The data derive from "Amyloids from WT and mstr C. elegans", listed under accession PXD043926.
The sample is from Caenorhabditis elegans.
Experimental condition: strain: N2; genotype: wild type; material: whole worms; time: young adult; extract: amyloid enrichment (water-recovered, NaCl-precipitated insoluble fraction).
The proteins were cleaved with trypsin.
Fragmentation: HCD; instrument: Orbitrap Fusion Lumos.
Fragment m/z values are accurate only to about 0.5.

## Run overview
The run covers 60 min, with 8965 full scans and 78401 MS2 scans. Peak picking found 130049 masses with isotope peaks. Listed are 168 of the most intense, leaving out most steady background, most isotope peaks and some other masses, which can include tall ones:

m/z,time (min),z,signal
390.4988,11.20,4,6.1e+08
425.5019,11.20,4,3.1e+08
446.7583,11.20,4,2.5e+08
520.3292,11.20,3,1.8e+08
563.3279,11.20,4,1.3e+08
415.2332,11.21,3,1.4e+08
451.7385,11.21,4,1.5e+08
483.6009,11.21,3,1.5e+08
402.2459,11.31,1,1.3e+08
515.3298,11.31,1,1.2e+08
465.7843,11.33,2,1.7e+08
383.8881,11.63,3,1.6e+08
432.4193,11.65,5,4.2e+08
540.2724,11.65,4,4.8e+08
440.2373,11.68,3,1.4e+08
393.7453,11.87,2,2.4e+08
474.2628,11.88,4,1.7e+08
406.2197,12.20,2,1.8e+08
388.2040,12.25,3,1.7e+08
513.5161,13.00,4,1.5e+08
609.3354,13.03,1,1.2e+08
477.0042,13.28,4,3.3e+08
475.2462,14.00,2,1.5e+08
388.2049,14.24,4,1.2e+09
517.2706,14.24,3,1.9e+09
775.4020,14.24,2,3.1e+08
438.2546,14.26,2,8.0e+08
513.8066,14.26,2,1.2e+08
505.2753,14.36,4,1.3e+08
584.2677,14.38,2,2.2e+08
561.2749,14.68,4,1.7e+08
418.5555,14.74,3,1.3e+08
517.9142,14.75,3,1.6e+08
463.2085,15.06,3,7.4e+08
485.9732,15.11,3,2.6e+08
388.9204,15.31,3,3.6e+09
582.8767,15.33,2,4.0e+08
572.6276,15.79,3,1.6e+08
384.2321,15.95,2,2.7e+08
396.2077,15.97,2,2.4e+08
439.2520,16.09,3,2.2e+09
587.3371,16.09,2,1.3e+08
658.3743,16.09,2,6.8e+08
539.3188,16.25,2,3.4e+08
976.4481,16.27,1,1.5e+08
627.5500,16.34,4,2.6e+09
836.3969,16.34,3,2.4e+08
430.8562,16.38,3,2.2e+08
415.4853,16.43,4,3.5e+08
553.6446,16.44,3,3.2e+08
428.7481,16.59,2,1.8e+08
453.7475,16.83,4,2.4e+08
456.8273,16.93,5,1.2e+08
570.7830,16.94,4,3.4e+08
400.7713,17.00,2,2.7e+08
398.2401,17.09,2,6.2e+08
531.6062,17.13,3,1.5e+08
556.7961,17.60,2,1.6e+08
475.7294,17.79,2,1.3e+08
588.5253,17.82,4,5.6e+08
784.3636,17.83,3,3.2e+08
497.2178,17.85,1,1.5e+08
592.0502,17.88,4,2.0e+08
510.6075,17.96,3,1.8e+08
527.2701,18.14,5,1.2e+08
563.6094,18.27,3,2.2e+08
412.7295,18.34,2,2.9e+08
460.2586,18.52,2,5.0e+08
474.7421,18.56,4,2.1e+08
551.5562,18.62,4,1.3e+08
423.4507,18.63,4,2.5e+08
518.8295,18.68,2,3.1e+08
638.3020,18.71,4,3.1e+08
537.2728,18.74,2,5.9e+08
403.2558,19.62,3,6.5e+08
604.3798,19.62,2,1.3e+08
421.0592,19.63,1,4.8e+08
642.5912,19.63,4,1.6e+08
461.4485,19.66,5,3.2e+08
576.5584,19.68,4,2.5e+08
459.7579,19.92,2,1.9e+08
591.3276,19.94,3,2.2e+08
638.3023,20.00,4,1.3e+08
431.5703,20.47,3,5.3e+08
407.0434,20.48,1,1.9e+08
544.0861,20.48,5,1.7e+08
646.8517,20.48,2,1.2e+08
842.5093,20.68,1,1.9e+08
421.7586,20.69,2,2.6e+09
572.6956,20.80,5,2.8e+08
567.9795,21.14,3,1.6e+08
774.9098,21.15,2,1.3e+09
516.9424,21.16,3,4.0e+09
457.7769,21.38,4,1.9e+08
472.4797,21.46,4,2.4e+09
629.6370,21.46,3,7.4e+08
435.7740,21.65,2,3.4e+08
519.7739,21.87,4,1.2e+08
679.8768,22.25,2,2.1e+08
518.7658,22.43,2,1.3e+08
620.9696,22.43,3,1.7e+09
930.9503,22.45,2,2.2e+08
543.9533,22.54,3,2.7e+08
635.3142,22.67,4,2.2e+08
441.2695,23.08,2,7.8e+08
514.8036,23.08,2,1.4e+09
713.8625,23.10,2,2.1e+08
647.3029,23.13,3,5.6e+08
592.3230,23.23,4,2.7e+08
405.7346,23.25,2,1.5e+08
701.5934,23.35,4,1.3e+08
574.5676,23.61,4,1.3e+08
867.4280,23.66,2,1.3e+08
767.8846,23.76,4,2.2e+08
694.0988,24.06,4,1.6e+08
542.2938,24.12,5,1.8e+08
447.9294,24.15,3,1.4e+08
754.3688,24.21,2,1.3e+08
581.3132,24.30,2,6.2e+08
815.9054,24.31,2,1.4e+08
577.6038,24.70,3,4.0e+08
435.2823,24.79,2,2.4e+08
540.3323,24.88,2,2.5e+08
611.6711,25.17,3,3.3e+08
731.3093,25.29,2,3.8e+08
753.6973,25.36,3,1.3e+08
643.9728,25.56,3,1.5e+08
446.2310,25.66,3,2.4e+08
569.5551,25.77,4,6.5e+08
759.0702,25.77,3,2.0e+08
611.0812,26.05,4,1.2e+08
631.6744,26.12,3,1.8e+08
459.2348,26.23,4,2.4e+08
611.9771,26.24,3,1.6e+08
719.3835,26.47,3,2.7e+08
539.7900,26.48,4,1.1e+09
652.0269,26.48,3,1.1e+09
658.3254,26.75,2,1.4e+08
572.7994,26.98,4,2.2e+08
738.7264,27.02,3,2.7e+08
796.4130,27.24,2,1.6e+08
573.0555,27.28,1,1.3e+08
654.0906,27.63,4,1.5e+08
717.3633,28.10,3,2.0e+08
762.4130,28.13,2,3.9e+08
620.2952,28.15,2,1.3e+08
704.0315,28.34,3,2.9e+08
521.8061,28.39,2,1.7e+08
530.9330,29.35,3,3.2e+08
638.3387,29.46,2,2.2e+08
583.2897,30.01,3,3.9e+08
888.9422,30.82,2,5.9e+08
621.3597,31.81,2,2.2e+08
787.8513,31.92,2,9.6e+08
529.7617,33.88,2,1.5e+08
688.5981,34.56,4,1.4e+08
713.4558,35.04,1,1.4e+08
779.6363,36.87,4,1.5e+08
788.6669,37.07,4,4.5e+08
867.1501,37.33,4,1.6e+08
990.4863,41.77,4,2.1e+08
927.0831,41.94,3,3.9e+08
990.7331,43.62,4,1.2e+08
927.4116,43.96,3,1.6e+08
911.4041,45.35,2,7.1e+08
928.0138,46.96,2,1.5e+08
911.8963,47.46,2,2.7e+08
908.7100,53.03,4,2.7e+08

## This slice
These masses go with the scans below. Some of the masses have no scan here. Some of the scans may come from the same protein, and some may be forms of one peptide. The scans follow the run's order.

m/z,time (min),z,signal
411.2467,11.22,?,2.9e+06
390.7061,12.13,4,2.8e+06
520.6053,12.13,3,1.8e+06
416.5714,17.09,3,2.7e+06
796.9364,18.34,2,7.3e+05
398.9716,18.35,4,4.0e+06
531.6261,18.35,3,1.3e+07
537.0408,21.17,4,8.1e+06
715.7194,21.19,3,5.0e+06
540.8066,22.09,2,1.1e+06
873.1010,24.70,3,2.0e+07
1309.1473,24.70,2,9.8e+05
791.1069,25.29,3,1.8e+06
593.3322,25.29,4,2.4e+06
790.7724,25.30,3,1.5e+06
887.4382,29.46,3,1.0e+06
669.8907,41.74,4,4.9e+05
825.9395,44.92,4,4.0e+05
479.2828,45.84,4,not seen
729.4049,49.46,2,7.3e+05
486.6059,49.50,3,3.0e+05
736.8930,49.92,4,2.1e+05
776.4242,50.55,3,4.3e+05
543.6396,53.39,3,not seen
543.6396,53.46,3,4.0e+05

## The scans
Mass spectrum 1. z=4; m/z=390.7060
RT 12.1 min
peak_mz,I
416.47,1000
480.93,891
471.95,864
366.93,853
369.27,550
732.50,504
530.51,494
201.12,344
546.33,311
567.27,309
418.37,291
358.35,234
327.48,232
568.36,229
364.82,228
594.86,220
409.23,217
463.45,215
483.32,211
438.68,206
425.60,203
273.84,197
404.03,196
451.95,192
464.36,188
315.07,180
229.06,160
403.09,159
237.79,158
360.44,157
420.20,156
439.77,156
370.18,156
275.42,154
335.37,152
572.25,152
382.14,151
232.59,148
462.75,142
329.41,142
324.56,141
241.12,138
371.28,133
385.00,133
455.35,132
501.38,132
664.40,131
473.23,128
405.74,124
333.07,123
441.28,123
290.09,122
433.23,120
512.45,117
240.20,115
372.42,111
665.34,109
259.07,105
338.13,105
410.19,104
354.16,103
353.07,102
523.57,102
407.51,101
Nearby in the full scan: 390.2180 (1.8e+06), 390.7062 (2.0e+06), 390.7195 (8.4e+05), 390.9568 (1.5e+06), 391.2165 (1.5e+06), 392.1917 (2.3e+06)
Best hit: IGGGSEVEVGEKKDR
Confidence: near certain
Other contenders: none
Source protein: Chaperonin homolog Hsp-60, mitochondrial (hsp-60, P50140)
Peak labels: y2 290.09; y6 2+ 366.93; y7 2+ 416.47; y3 418.37; y8 2+ 480.93; b6-H2O or y14 3+ 483.32; b6 501.38; y9 2+ 530.51; y4 546.33; y10 2+ 594.86; y6 732.50

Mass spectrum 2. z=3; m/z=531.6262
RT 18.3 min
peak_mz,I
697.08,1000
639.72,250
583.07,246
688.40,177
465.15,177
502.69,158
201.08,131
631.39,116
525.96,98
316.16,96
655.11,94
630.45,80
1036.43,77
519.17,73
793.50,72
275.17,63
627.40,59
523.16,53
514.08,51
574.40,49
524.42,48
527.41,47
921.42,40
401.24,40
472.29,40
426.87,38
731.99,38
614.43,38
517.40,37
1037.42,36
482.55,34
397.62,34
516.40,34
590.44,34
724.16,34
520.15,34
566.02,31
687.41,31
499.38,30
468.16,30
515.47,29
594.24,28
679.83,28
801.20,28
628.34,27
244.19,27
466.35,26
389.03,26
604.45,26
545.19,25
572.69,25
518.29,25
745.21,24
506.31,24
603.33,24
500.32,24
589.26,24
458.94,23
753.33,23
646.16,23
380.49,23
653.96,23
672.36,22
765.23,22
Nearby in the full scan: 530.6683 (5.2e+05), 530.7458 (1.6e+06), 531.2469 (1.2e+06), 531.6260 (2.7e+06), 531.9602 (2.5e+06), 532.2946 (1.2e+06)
Best hit: SIDLKDKYQNLGAK
Confidence: near certain
Other contenders: none
Source protein: Chaperonin homolog Hsp-60, mitochondrial (hsp-60, P50140)
Peak labels: b2 201.08; y3 275.17; b3 316.16; y12 3+ 465.15; y13 3+ 502.69; precursor-H2O 3+ 525.96; y10 2+ 583.07; b10 2+ 603.33; y11 2+ 639.72; b6 672.36; y12 2+ 697.08; y7 793.50; y8 921.42; y9 1036.43; y9 M+1 1037.42

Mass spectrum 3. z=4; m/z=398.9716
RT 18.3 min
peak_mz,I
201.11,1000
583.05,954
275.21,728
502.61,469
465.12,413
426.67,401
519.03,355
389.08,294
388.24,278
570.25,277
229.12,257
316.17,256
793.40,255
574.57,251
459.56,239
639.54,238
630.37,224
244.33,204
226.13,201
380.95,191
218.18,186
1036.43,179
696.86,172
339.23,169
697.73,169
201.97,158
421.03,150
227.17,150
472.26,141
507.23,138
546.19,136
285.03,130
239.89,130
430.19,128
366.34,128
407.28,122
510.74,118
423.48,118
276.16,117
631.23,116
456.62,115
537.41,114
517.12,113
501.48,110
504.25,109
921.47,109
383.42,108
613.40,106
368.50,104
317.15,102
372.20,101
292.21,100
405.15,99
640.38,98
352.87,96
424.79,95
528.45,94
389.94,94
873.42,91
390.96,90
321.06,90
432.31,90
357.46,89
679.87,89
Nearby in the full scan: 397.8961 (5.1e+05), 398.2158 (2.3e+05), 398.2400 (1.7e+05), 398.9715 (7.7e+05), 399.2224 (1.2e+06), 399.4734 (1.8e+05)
The same neutral mass as scan 2, in a different charge state and at about the same time. Recurring here: that scan's y3, y7, y8, y10 2+, y11 2+, y12 2+, y12 3+ and y13 3+.
Best hit: SIDLKDKYQNLGAK
Confidence: near certain
Other contenders: none
Source protein: Chaperonin homolog Hsp-60, mitochondrial (hsp-60, P50140)
Peak labels: b2 201.11; y2 218.18; y3 275.21; b3 316.17; y4 388.24; y11 3+ 426.67; y12 3+ 465.12; y13 3+ 502.61; y9 2+ 519.03; b9-H2O 2+ 537.41; y10 2+ 583.05; y6 630.37; y6 M+1 631.23; y11 2+ 639.54; y12 2+ 696.86; y7 793.40; y8 921.47

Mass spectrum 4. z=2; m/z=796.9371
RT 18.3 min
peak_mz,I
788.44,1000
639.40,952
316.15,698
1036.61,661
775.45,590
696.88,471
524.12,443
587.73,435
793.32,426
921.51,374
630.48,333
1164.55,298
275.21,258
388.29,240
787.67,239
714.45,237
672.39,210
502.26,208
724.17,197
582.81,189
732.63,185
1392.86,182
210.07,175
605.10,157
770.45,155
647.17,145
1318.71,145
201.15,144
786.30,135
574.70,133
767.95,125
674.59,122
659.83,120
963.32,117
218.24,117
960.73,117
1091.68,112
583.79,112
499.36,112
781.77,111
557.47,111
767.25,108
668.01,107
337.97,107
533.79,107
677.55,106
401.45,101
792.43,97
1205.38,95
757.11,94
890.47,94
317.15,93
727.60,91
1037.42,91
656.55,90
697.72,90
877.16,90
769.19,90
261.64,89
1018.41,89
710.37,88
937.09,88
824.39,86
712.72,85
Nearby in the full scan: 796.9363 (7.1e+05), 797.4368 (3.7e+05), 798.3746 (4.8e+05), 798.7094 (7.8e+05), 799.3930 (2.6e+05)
Same neutral mass as scan 3, at another charge and at about the same time. Recurring here: that scan's y3, y4, y6, y7, y8, y10 2+, y11 2+ and y12 2+.
Best hit: SIDLKDKYQNLGAK
Confidence: near certain
Other contenders: none
Source protein: Chaperonin homolog Hsp-60, mitochondrial (hsp-60, P50140)
Peak labels: b2 201.15; y2 218.24; y3 275.21; b3 316.15; y4 388.29; y5 502.26; b5 557.47; y10 2+ 582.81; y6 630.48; y11 2+ 639.40; b11 2+ 659.83; b6 672.39; y12 2+ 696.88; y7 793.32; y8 921.51; y9 1036.61; y9 M+1 1037.42; b9 1091.68; y10 1164.55; b11 1318.71; y12 1392.86

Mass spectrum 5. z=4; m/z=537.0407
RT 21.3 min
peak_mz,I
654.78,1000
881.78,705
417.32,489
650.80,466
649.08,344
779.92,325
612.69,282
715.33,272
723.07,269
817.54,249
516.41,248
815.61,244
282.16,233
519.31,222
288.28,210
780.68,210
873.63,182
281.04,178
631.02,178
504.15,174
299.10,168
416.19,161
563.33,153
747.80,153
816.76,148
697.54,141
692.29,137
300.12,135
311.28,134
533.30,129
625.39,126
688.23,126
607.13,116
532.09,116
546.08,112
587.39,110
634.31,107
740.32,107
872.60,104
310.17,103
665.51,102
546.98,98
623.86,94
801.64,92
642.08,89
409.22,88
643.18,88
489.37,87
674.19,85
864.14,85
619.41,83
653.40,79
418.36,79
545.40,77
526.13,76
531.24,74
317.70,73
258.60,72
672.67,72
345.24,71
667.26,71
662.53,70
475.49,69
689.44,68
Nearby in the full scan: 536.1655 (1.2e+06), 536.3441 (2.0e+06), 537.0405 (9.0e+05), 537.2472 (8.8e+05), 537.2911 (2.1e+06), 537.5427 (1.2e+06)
Best hit: AIAKEGFESIRQGGNAVEIR
Confidence: near certain
Other contenders: none
Source protein: Chaperonin homolog Hsp-60, mitochondrial (hsp-60, P50140)
Peak labels: y2 288.28; y3 417.32; y3 M+1 418.36; y4 516.41; y14 3+ 526.13; y5 587.39; y11 2+ 607.13; y12 2+ 650.80; y18 3+ 654.78; b14 2+ 723.07; b15 2+ 779.92; y8 or b16 2+ 815.61; y16 2+ 881.78

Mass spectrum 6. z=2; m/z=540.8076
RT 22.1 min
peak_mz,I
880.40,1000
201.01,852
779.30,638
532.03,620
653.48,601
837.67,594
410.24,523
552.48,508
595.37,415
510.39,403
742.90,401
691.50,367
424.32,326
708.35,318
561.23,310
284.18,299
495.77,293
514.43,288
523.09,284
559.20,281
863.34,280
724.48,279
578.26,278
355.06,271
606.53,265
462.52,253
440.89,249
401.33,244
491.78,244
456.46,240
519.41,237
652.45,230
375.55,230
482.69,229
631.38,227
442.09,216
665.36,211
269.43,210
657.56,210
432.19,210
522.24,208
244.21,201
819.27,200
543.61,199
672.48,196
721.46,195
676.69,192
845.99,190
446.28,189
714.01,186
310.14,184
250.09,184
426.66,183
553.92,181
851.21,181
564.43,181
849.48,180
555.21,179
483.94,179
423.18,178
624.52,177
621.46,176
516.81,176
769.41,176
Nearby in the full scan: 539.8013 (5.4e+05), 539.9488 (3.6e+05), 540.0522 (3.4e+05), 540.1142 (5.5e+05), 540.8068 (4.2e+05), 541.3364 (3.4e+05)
Best hit: SLTALK[Carbamyl]NYK
Confidence: very likely
Other contenders: none
Source protein: Chaperonin homolog Hsp-60, mitochondrial (hsp-60, P50140)
Peak labels: b2 201.01; b3-H2O 284.18; y2 310.14; b4-H2O or y5 2+ 355.06; y3 424.32; y7 2+ 440.89; precursor-H2O 2+ 532.03; y4-NH3 578.26; y4 595.37; y5 708.35; y6 779.30; y7 880.40

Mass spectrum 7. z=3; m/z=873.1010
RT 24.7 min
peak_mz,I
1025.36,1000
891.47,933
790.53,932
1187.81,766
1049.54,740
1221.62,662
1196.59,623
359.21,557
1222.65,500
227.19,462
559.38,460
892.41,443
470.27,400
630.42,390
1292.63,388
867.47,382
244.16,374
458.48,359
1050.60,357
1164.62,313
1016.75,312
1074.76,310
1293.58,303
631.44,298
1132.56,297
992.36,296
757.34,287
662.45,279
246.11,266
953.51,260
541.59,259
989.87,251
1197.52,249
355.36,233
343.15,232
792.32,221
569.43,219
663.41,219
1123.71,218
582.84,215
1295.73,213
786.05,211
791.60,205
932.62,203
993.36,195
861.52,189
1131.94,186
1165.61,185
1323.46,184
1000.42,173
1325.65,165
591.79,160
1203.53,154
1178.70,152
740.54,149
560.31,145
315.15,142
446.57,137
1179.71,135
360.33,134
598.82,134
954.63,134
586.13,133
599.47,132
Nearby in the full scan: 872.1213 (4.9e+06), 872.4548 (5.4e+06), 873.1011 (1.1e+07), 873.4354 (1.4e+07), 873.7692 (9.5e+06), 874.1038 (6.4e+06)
Best hit: LIQDVANKANEEAGDGTTC[Carbamidomethyl]ATVLAR
Confidence: near certain
Other contenders: none
Source protein: Chaperonin homolog Hsp-60, mitochondrial (hsp-60, P50140)
Peak labels: b2 227.19; y2 246.11; b3 355.36; y3 359.21; y3 M+1 360.33; y4 458.48; b4 470.27; y5 559.38; y5 M+1 560.31; b5 569.43; y11 2+ 582.84; b11 2+ 598.82; y6 630.42; y7 790.53; y7 M+1 791.60; precursor-H2O 3+ 867.47; y8 891.47; y8 M+1 892.41; y18 2+ 932.62; b9 953.51; b9 M+1 954.63; y19 2+ 989.87; y20 2+ 1025.36; y10 1049.54; y10 M+1 1050.60; y21 2+ 1074.76; y22 2+ 1131.94; y11 1164.62; y11 M+1 1165.61; y12 1221.62; y12 M+1 1222.65; y13 1292.63; y13 M+1 1293.58; b12 1325.65

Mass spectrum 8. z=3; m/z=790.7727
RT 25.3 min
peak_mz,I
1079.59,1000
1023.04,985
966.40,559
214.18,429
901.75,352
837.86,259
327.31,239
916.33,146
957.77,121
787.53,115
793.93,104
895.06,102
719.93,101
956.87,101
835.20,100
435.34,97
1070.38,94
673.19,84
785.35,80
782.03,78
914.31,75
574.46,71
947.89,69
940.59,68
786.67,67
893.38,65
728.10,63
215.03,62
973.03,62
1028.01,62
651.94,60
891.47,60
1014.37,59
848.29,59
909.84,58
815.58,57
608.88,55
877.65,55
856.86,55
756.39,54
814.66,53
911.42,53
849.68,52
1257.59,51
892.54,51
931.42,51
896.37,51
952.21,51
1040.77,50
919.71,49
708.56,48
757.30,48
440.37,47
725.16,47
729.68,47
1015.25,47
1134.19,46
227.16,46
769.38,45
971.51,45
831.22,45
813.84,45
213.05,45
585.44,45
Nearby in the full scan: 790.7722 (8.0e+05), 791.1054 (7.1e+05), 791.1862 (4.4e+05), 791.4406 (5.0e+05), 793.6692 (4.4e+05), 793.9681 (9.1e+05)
Best hit: NVIIEQSWGSPKITKDGVTVAK
Confidence: very likely
Other contenders: none
Source protein: Chaperonin homolog Hsp-60, mitochondrial (hsp-60, P50140)
Peak labels: b2 214.18; b3 327.31; b4 440.37; y6 574.46; y20 3+ 719.93; y15 2+ 793.93; y16 2+ 837.86; y17 2+ 901.75; y18 2+ 966.40; y19 2+ 1023.04; y20-H2O 2+ 1070.38; y20 2+ 1079.59

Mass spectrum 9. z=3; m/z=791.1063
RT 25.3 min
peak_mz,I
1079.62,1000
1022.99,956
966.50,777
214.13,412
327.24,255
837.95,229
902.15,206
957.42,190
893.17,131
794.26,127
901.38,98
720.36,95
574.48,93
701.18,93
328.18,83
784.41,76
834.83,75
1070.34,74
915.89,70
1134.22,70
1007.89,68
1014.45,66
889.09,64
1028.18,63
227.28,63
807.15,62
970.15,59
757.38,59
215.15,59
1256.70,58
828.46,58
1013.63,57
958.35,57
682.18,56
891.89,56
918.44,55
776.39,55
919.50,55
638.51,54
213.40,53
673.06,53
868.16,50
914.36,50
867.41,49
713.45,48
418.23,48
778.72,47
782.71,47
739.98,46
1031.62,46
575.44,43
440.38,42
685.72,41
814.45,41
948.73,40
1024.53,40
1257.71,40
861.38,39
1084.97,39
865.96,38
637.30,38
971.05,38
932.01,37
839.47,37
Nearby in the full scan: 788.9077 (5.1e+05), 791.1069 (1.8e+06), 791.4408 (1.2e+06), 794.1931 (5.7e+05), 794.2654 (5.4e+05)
Best hit: NVIIEQSWGSPKITKDGVTVAK isolated at M+1
Confidence: very likely
Other contenders: NVIIEQ[Deamidated]SWGSPKITKDGVTVAK (long shot)
A deamidated peptide is hard to tell from a heavier isotope of the unmodified one.
Source protein: Chaperonin homolog Hsp-60, mitochondrial (hsp-60, P50140)
Peak labels, assuming the first: b2 214.13; b3 327.24; y4 418.23; b4 440.38; y6 574.48; y6 M+1 575.44; y14 2+ 701.18; b7 784.41; y15 2+ 794.26; y16 2+ 837.95; y17 2+ or y9-NH3 901.38; y18-H2O 2+ or y18-NH3 2+ 957.42; y18 2+ 966.50; y19 2+ 1022.99; y10 1031.62; y12 1256.70; y12 M+1 1257.71

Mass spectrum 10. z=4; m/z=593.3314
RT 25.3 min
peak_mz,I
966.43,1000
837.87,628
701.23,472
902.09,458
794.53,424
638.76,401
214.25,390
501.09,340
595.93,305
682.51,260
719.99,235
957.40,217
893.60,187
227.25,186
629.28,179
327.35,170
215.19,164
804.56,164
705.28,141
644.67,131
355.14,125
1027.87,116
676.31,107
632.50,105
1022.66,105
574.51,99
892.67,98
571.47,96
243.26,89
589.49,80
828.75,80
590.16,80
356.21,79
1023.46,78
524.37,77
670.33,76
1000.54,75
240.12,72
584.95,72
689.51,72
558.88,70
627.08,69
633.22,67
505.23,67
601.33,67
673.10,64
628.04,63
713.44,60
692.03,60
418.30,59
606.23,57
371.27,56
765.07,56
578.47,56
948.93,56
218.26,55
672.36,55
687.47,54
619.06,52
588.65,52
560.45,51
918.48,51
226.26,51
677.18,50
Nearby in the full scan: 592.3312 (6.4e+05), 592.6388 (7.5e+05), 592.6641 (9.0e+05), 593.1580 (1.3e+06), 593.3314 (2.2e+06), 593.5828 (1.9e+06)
Same neutral mass as scan 8, in a different charge state and at about the same time. Shared peaks include that scan's b2, b3, y6, y16 2+, y18 2+, y19 2+ and y20 3+.
Best hit: NVIIEQSWGSPKITKDGVTVAK
Confidence: near certain
Other contenders: none
Source protein: Chaperonin homolog Hsp-60, mitochondrial (hsp-60, P50140)
Peak labels: b2 214.25; y2 218.26; b3 327.35; y4 418.30; y11-H2O 2+ 571.47; y6 574.51; y12 2+ 629.28; y18 3+ 644.67; y19 3+ 682.51; y7 689.51; y14 2+ 701.23; y20 3+ 719.99; y16-H2O 2+ 828.75; y16 2+ 837.87; y17-H2O 2+ 892.67; y18 2+ 966.43; y19 2+ 1022.66; b19 2+ 1027.87

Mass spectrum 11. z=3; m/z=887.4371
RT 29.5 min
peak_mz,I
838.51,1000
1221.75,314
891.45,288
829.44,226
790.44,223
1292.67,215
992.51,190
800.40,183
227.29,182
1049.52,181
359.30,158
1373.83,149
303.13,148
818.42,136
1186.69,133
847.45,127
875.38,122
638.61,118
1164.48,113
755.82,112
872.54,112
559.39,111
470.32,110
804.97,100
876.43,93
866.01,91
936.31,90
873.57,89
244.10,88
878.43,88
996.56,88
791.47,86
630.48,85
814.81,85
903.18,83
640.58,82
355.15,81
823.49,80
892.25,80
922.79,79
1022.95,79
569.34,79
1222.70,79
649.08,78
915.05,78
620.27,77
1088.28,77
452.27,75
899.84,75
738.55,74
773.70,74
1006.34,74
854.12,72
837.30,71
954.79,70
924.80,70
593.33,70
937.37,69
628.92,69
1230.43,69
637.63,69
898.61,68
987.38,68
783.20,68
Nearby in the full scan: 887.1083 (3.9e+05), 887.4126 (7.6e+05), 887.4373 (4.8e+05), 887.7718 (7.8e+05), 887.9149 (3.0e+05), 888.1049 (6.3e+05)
Compared with scan 7, this peptide measures about 43.01 Da heavier. The peaks in common include scan 7's y3, y5, y6, y7, y8, y10, y11 and y13. Moved by the same mass, divided by the ion's charge: scan 7's b9 to 996.56, b11 2+ to 620.27.
Best hit: LIQDVANK[Carbamyl]ANEEAGDGTTC[Carbamidomethyl]ATVLAR
Confidence: very likely
Other contenders: none
Source protein: Chaperonin homolog Hsp-60, mitochondrial (hsp-60, P50140)
Peak labels: b2 227.29; b3 355.15; y3 359.30; b4-H2O 452.27; b4 470.32; y5 559.39; b5 569.34; b11 2+ 620.27; y6 630.48; y7 790.44; y7 M+1 791.47; y8 891.45; y8 M+1 892.25; b18 2+ 936.31; y9 992.51; b9 996.56; y10 1049.52; y11 1164.48; y12 or b11-H2O 1221.75; y13 1292.67

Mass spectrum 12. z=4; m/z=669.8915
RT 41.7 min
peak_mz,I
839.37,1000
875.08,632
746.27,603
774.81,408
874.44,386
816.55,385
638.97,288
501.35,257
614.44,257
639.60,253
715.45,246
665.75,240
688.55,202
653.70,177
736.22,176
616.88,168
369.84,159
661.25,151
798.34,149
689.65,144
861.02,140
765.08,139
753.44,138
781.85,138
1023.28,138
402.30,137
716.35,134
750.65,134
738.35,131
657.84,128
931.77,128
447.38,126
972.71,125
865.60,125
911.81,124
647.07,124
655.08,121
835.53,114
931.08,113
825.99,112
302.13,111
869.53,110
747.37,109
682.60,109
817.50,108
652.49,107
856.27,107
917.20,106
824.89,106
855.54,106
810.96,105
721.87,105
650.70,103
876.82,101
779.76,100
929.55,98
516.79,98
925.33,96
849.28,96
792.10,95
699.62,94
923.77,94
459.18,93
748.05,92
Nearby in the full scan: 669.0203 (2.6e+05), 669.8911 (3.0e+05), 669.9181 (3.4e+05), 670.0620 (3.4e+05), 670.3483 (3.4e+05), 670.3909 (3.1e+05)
Best hit: LRRPLVIIAEDVDGEALTTLVLNR
Confidence: near certain
Other contenders: none
Source protein: Chaperonin homolog Hsp-60, mitochondrial (hsp-60, P50140)
Peak labels: y3 402.30; y4 501.35; y5 614.44; b11 2+ 638.97; precursor-H2O 4+ 665.75; b12 2+ or b19 3+ 688.55; y6 715.45; y6 M+1 716.35; b13 2+ 746.27; b14 2+ 774.81; y7 816.55; y7 M+1 817.50; b15 2+ 839.37; b16 2+ 874.44; y8 929.55; b17 2+ 931.08

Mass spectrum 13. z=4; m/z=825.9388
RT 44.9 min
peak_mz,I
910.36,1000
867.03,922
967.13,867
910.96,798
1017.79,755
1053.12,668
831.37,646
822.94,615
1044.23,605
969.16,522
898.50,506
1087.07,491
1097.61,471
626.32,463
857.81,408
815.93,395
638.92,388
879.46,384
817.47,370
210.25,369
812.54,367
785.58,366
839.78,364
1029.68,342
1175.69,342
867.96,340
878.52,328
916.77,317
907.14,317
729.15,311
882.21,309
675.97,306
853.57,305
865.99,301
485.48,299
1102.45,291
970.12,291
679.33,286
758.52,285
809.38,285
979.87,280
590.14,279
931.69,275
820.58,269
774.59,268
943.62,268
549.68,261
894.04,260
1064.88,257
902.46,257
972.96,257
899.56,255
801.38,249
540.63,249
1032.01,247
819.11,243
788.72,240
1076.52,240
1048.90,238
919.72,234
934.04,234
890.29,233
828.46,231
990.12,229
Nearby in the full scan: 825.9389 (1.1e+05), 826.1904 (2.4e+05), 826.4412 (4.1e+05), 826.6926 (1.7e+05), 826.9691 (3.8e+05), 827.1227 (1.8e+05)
Best hit: KVTTPEEIAQVATISANGDTVVGNLISDAMKK
Confidence: very likely
Other contenders: none
Source protein: Chaperonin homolog Hsp-60, mitochondrial (hsp-60, P50140)
Peak labels: b9 2+ 485.48; y6 679.33; y15 2+ 774.59; b16 2+ 820.58; y16 2+ 831.37; y25 3+ 839.78; y17 2+ 867.03; b8 898.50; b8 M+1 899.56; y18 2+ 910.36; y19 2+ 967.13; y20 2+ 1017.79; y21 2+ 1053.12; y10 1076.52; b10 1097.61; y22 2+ 1102.45; y11 1175.69

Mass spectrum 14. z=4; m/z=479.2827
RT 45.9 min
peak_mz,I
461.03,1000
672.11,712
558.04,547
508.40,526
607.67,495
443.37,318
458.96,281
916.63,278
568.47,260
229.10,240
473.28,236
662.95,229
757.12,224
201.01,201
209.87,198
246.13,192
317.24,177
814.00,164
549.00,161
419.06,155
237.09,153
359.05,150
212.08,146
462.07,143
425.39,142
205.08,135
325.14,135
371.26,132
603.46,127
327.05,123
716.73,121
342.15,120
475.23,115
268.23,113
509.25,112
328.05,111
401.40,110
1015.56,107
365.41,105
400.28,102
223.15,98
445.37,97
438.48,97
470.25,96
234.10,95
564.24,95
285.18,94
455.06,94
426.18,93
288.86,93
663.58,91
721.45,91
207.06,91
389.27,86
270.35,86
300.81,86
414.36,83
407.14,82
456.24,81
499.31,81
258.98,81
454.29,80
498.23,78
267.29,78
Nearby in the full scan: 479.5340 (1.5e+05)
Best hit: GVMNAVEVVVAELKKISK
Confidence: near certain
Other contenders: none
Source protein: Chaperonin homolog Hsp-60, mitochondrial (hsp-60, P50140)
Peak labels: y2 234.10; y8 2+ 458.96; b5 473.28; y4 475.23; y9 2+ 508.40; y10 2+ 558.04; y5 603.46; y11 2+ 607.67; y12 2+ 672.11; y13 2+ 721.45; y14 2+ 757.12; y15 2+ 814.00; y8 916.63; y9 1015.56

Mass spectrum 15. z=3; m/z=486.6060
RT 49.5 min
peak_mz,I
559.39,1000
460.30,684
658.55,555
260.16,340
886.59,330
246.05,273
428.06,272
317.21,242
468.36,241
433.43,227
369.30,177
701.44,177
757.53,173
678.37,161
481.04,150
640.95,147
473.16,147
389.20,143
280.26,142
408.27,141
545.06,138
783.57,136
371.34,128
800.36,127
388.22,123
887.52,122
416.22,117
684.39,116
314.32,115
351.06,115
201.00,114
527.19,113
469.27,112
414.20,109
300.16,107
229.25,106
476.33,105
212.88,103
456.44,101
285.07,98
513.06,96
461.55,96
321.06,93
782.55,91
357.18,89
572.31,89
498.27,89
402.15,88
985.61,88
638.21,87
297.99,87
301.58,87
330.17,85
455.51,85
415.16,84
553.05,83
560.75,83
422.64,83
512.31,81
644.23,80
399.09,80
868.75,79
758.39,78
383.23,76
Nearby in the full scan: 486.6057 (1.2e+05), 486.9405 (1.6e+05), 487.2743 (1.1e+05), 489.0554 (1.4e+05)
Relative to scan 14, the neutral mass is about 456.31 Da lighter. Shared peaks include scan 14's b5. Moved by the same mass: that scan's y8 to 460.30 (y4 here), y9 to 559.39 (y5 here).
Best hit: GVMNAVEVVVAELK
Confidence: near certain
Other contenders: none
Source protein: Chaperonin homolog Hsp-60, mitochondrial (hsp-60, P50140)
Peak labels: y2 or a3 260.16; y3 389.20; b4 402.15; y4 460.30; b5 473.16; y5 559.39; b6 572.31; y6 658.55; y7 757.53; y7 M+1 758.39; b8 800.36; y8 886.59; y8 M+1 887.52; y9 985.61

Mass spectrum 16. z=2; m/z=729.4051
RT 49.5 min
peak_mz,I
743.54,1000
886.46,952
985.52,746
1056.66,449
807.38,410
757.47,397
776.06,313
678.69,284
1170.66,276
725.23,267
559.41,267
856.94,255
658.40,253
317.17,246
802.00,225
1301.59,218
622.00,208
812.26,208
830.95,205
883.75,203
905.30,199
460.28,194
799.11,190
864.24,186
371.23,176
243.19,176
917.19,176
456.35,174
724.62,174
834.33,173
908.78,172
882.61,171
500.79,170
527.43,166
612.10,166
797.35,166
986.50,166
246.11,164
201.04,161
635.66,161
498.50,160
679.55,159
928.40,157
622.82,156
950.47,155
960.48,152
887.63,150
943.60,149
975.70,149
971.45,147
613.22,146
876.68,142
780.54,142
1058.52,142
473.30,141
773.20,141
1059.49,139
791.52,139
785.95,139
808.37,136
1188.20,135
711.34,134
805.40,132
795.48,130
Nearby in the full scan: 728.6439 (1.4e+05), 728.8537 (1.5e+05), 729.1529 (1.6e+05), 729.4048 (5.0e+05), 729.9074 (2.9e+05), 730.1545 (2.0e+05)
The same neutral mass as scan 15, at another charge and at about the same time. The peaks in common include scan 15's b5, y4, y5, y6, y7, y8 and y9.
Best hit: GVMNAVEVVVAELK
Confidence: near certain
Other contenders: none
Source protein: Chaperonin homolog Hsp-60, mitochondrial (hsp-60, P50140)
Peak labels: y2-NH3 243.19; y3-H2O 371.23; y4 460.28; b5 473.30; y5 559.41; y6 658.40; y7 757.47; y8 886.46; y8 M+1 887.63; y9 985.52; y9 M+1 986.50; y10 1056.66; y11 1170.66; y12 1301.59

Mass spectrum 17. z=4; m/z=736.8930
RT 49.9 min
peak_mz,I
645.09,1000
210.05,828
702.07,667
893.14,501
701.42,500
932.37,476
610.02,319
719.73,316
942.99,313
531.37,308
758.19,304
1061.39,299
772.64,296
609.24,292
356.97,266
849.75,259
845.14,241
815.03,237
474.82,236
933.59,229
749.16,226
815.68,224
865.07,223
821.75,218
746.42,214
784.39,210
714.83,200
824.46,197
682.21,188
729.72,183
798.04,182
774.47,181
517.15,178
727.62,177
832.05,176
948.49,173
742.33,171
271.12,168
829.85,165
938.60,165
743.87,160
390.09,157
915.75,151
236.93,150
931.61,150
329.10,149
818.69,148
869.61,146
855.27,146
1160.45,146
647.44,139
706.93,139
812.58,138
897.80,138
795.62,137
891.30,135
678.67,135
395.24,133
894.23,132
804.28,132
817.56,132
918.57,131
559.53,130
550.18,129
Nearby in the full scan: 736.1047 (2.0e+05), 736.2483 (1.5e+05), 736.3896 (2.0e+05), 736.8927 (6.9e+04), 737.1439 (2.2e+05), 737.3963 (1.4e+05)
Best hit: FGAEGRQAMLVGVNLLADAVSVTMGPKGR
Confidence: very likely
Other contenders: none
Source protein: Chaperonin homolog Hsp-60, mitochondrial (hsp-60, P50140)
Peak labels: b9 2+ 474.82; b10 2+ 531.37; b12 2+ or y12 2+ 609.24; y6 645.09; y14 2+ 701.42; b14-H2O 2+ 706.93; y7 or b7 746.42; y15 2+ 758.19; b15 2+ 772.64; y16 2+ 815.03; y18 2+ 893.14; y9 932.37; y19 2+ 942.99; b9 or b19-H2O 2+ 948.49; b10 1061.39; b11 1160.45

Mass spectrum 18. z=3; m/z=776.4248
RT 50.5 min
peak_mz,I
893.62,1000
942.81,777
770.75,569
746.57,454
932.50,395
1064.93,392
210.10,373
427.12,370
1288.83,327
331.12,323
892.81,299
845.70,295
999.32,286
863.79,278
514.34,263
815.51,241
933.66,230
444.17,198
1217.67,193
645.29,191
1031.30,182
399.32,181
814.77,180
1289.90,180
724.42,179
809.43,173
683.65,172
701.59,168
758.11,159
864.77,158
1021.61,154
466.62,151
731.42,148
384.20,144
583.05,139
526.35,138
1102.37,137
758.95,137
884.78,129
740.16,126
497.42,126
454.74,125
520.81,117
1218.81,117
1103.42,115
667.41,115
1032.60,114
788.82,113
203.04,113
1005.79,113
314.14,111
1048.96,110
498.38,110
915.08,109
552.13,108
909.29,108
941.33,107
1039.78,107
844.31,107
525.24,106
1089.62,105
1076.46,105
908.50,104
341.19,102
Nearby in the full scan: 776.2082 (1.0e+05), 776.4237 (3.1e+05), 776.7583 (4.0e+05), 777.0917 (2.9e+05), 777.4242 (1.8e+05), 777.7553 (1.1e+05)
Compared with scan 17, this peptide measures about 617.29 Da lighter. Shared peaks include scan 17's y6, y9, y14 2+, y15 2+ and y19 2+. Shifted by that mass: that scan's b10 to 444.17 (b4 here).
Best hit: QAMLVGVNLLADAVSVTMGPKGR
Confidence: near certain
Other contenders: none
Source protein: Chaperonin homolog Hsp-60, mitochondrial (hsp-60, P50140)
Peak labels: b3-NH3 314.14; b3 331.12; b4-NH3 427.12; b4 444.17; y5 514.34; b5-H2O 525.24; b5-NH3 526.35; y11 2+ 552.13; y6 645.29; y14 2+ 701.59; y7 746.57; y15 2+ 758.11; precursor-H2O 3+ 770.75; y8 845.70; b9-H2O 908.50; y9 932.50; y9 M+1 933.66; y19 2+ 942.81; y20 2+ 999.32; b10-H2O 1021.61; b10 or b21-H2O 2+ 1039.78; b21 2+ 1048.96; y21 2+ 1064.93; y12 1217.67; y12 M+1 1218.81; y13 1288.83; y13 M+1 1289.90

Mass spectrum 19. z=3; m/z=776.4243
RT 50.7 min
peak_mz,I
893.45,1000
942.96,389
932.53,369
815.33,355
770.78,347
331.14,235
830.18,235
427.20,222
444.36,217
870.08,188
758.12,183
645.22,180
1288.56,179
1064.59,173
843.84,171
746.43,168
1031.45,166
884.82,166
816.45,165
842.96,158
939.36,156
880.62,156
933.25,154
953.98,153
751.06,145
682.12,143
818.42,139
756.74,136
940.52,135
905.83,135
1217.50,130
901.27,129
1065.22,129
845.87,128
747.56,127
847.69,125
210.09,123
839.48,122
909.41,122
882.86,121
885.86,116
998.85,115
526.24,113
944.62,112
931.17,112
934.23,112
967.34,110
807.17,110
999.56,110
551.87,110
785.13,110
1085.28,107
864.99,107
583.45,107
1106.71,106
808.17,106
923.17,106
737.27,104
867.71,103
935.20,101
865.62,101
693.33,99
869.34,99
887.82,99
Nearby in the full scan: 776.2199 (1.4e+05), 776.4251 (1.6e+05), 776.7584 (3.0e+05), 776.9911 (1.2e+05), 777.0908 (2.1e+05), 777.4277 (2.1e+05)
Same precursor as scan 18 and at about the same time. Recurring here: that scan's y9, y11 2+, y12, y13, y15 2+, y19 2+, y20 2+ and y21 2+.
Best hit: QAMLVGVNLLADAVSVTMGPKGR
Confidence: near certain
Other contenders: none
Source protein: Chaperonin homolog Hsp-60, mitochondrial (hsp-60, P50140)
Peak labels: b3 331.14; b4-NH3 427.20; b4 444.36; b5-NH3 526.24; y11 2+ 551.87; y6 or y13 2+ 645.22; y7 746.43; y15 2+ 758.12; precursor-H2O 3+ 770.78; y16 2+ 815.33; y18 2+ 893.45; b9-NH3 909.41; y9 932.53; y19 2+ 942.96; y20 2+ 999.56; y10 1031.45; y21 2+ 1064.59; y12 1217.50; y13 1288.56

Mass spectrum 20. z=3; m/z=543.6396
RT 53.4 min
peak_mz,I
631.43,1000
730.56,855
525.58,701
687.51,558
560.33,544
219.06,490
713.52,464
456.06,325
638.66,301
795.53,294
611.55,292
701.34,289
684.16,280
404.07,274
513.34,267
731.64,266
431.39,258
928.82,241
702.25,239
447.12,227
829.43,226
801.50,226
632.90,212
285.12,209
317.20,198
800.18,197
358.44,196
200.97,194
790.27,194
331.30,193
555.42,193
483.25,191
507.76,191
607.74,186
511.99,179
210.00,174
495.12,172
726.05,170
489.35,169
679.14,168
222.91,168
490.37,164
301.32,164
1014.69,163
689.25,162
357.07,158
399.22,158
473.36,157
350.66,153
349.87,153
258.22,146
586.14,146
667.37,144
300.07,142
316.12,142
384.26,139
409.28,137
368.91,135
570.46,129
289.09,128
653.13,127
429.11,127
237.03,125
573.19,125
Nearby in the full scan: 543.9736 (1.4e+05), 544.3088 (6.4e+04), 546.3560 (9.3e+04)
Relative to scan 15, the neutral mass is about 171.10 Da heavier. Recurring here: scan 15's b5. Shifted by that mass: scan 15's y3 to 560.33 (y4 here), y4 to 631.43 (y5 here), y5 to 730.56 (y6 here), y6 to 829.43 (y7 here), y7 to 928.82 (y8 here).
Best hit: GVMNAVEVVVAELK[Carbamyl]K
Confidence: toss-up
Other contenders: GVMNAVEVVVAELKK[Carbamyl] (long shot)
The peaks do not settle the modification site.
Source protein: Chaperonin homolog Hsp-60, mitochondrial (hsp-60, P50140)
Peak labels, assuming the first: b4-H2O 384.26; y3 431.39; b5 473.36; y4 560.33; y5 631.43; b7 701.34; y6 730.56; y6 M+1 731.64; y7 829.43; y8 928.82

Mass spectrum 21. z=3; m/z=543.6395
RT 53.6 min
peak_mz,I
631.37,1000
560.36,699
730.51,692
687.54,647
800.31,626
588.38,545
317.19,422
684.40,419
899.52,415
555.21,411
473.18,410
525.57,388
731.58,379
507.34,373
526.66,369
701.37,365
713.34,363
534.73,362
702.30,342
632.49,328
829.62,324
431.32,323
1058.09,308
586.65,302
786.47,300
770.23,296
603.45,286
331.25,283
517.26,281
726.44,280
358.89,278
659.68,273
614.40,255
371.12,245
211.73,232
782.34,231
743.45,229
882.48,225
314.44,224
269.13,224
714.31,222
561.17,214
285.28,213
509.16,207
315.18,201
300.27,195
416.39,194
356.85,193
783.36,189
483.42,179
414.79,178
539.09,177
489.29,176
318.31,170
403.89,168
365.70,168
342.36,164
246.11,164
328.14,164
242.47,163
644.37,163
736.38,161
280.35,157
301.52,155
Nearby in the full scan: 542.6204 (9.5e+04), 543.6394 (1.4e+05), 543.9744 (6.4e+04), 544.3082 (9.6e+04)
Compared with scan 15, this peptide measures about 171.10 Da heavier. Shared peaks include scan 15's b5. Shifted by that mass: that scan's y3 to 560.36 (y4 here), y4 to 631.37 (y5 here), y5 to 730.51 (y6 here), y6 to 829.62 (y7 here).
Best hit: GVMNAVEVVVAELK[Carbamyl]K
Confidence: very likely
Other contenders: none
Source protein: Chaperonin homolog Hsp-60, mitochondrial (hsp-60, P50140)
Peak labels: y2-H2O 300.27; b7-H2O 2+ 342.36; y3 431.32; b5 473.18; y4 560.36; y4 M+1 561.17; y11 2+ or y5-NH3 614.40; y5 631.37; y5 M+1 632.49; b7 701.37; y6 730.51; y6 M+1 731.58; y14 2+ 786.47; y7 829.62; b9-NH3 882.48; b9 899.52

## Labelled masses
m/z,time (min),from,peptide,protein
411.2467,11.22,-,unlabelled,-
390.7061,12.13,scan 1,IGGGSEVEVGEKKDR,hsp-60
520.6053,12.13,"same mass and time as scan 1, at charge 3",IGGGSEVEVGEKKDR,hsp-60
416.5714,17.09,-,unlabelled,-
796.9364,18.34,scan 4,SIDLKDKYQNLGAK,hsp-60
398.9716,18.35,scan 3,SIDLKDKYQNLGAK,hsp-60
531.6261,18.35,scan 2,SIDLKDKYQNLGAK,hsp-60
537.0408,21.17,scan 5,AIAKEGFESIRQGGNAVEIR,hsp-60
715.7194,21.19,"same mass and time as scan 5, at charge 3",AIAKEGFESIRQGGNAVEIR,hsp-60
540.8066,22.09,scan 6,SLTALK[Carbamyl]NYK,hsp-60
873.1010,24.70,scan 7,LIQDVANKANEEAGDGTTC[Carbamidomethyl]ATVLAR,hsp-60
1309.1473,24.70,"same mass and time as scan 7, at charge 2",LIQDVANKANEEAGDGTTC[Carbamidomethyl]ATVLAR,hsp-60
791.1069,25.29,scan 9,NVIIEQSWGSPKITKDGVTVAK isolated at M+1,hsp-60
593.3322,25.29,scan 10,NVIIEQSWGSPKITKDGVTVAK,hsp-60
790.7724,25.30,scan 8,NVIIEQSWGSPKITKDGVTVAK,hsp-60
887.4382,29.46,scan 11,LIQDVANK[Carbamyl]ANEEAGDGTTC[Carbamidomethyl]ATVLAR,hsp-60
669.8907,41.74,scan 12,LRRPLVIIAEDVDGEALTTLVLNR,hsp-60
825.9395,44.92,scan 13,KVTTPEEIAQVATISANGDTVVGNLISDAMKK,hsp-60
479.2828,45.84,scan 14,GVMNAVEVVVAELKKISK,hsp-60
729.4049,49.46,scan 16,GVMNAVEVVVAELK,hsp-60
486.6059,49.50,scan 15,GVMNAVEVVVAELK,hsp-60
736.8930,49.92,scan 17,FGAEGRQAMLVGVNLLADAVSVTMGPKGR,hsp-60
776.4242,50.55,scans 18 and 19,QAMLVGVNLLADAVSVTMGPKGR,hsp-60
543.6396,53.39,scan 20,GVMNAVEVVVAELK[Carbamyl]K (site uncertain),hsp-60
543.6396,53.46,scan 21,GVMNAVEVVVAELK[Carbamyl]K,hsp-60

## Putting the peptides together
- Scans 1, 2, 3, 4, 5, 6, 7, 8, 9, 10, 11, 12, 13, 14, 15, 16, 17, 18, 19, 20 and 21: 13 peptides of Chaperonin homolog Hsp-60, mitochondrial (hsp-60, P50140). These scans cover residues 23-132, 134-183, 258-281, 397-411 and 438-446 of its 568 residues.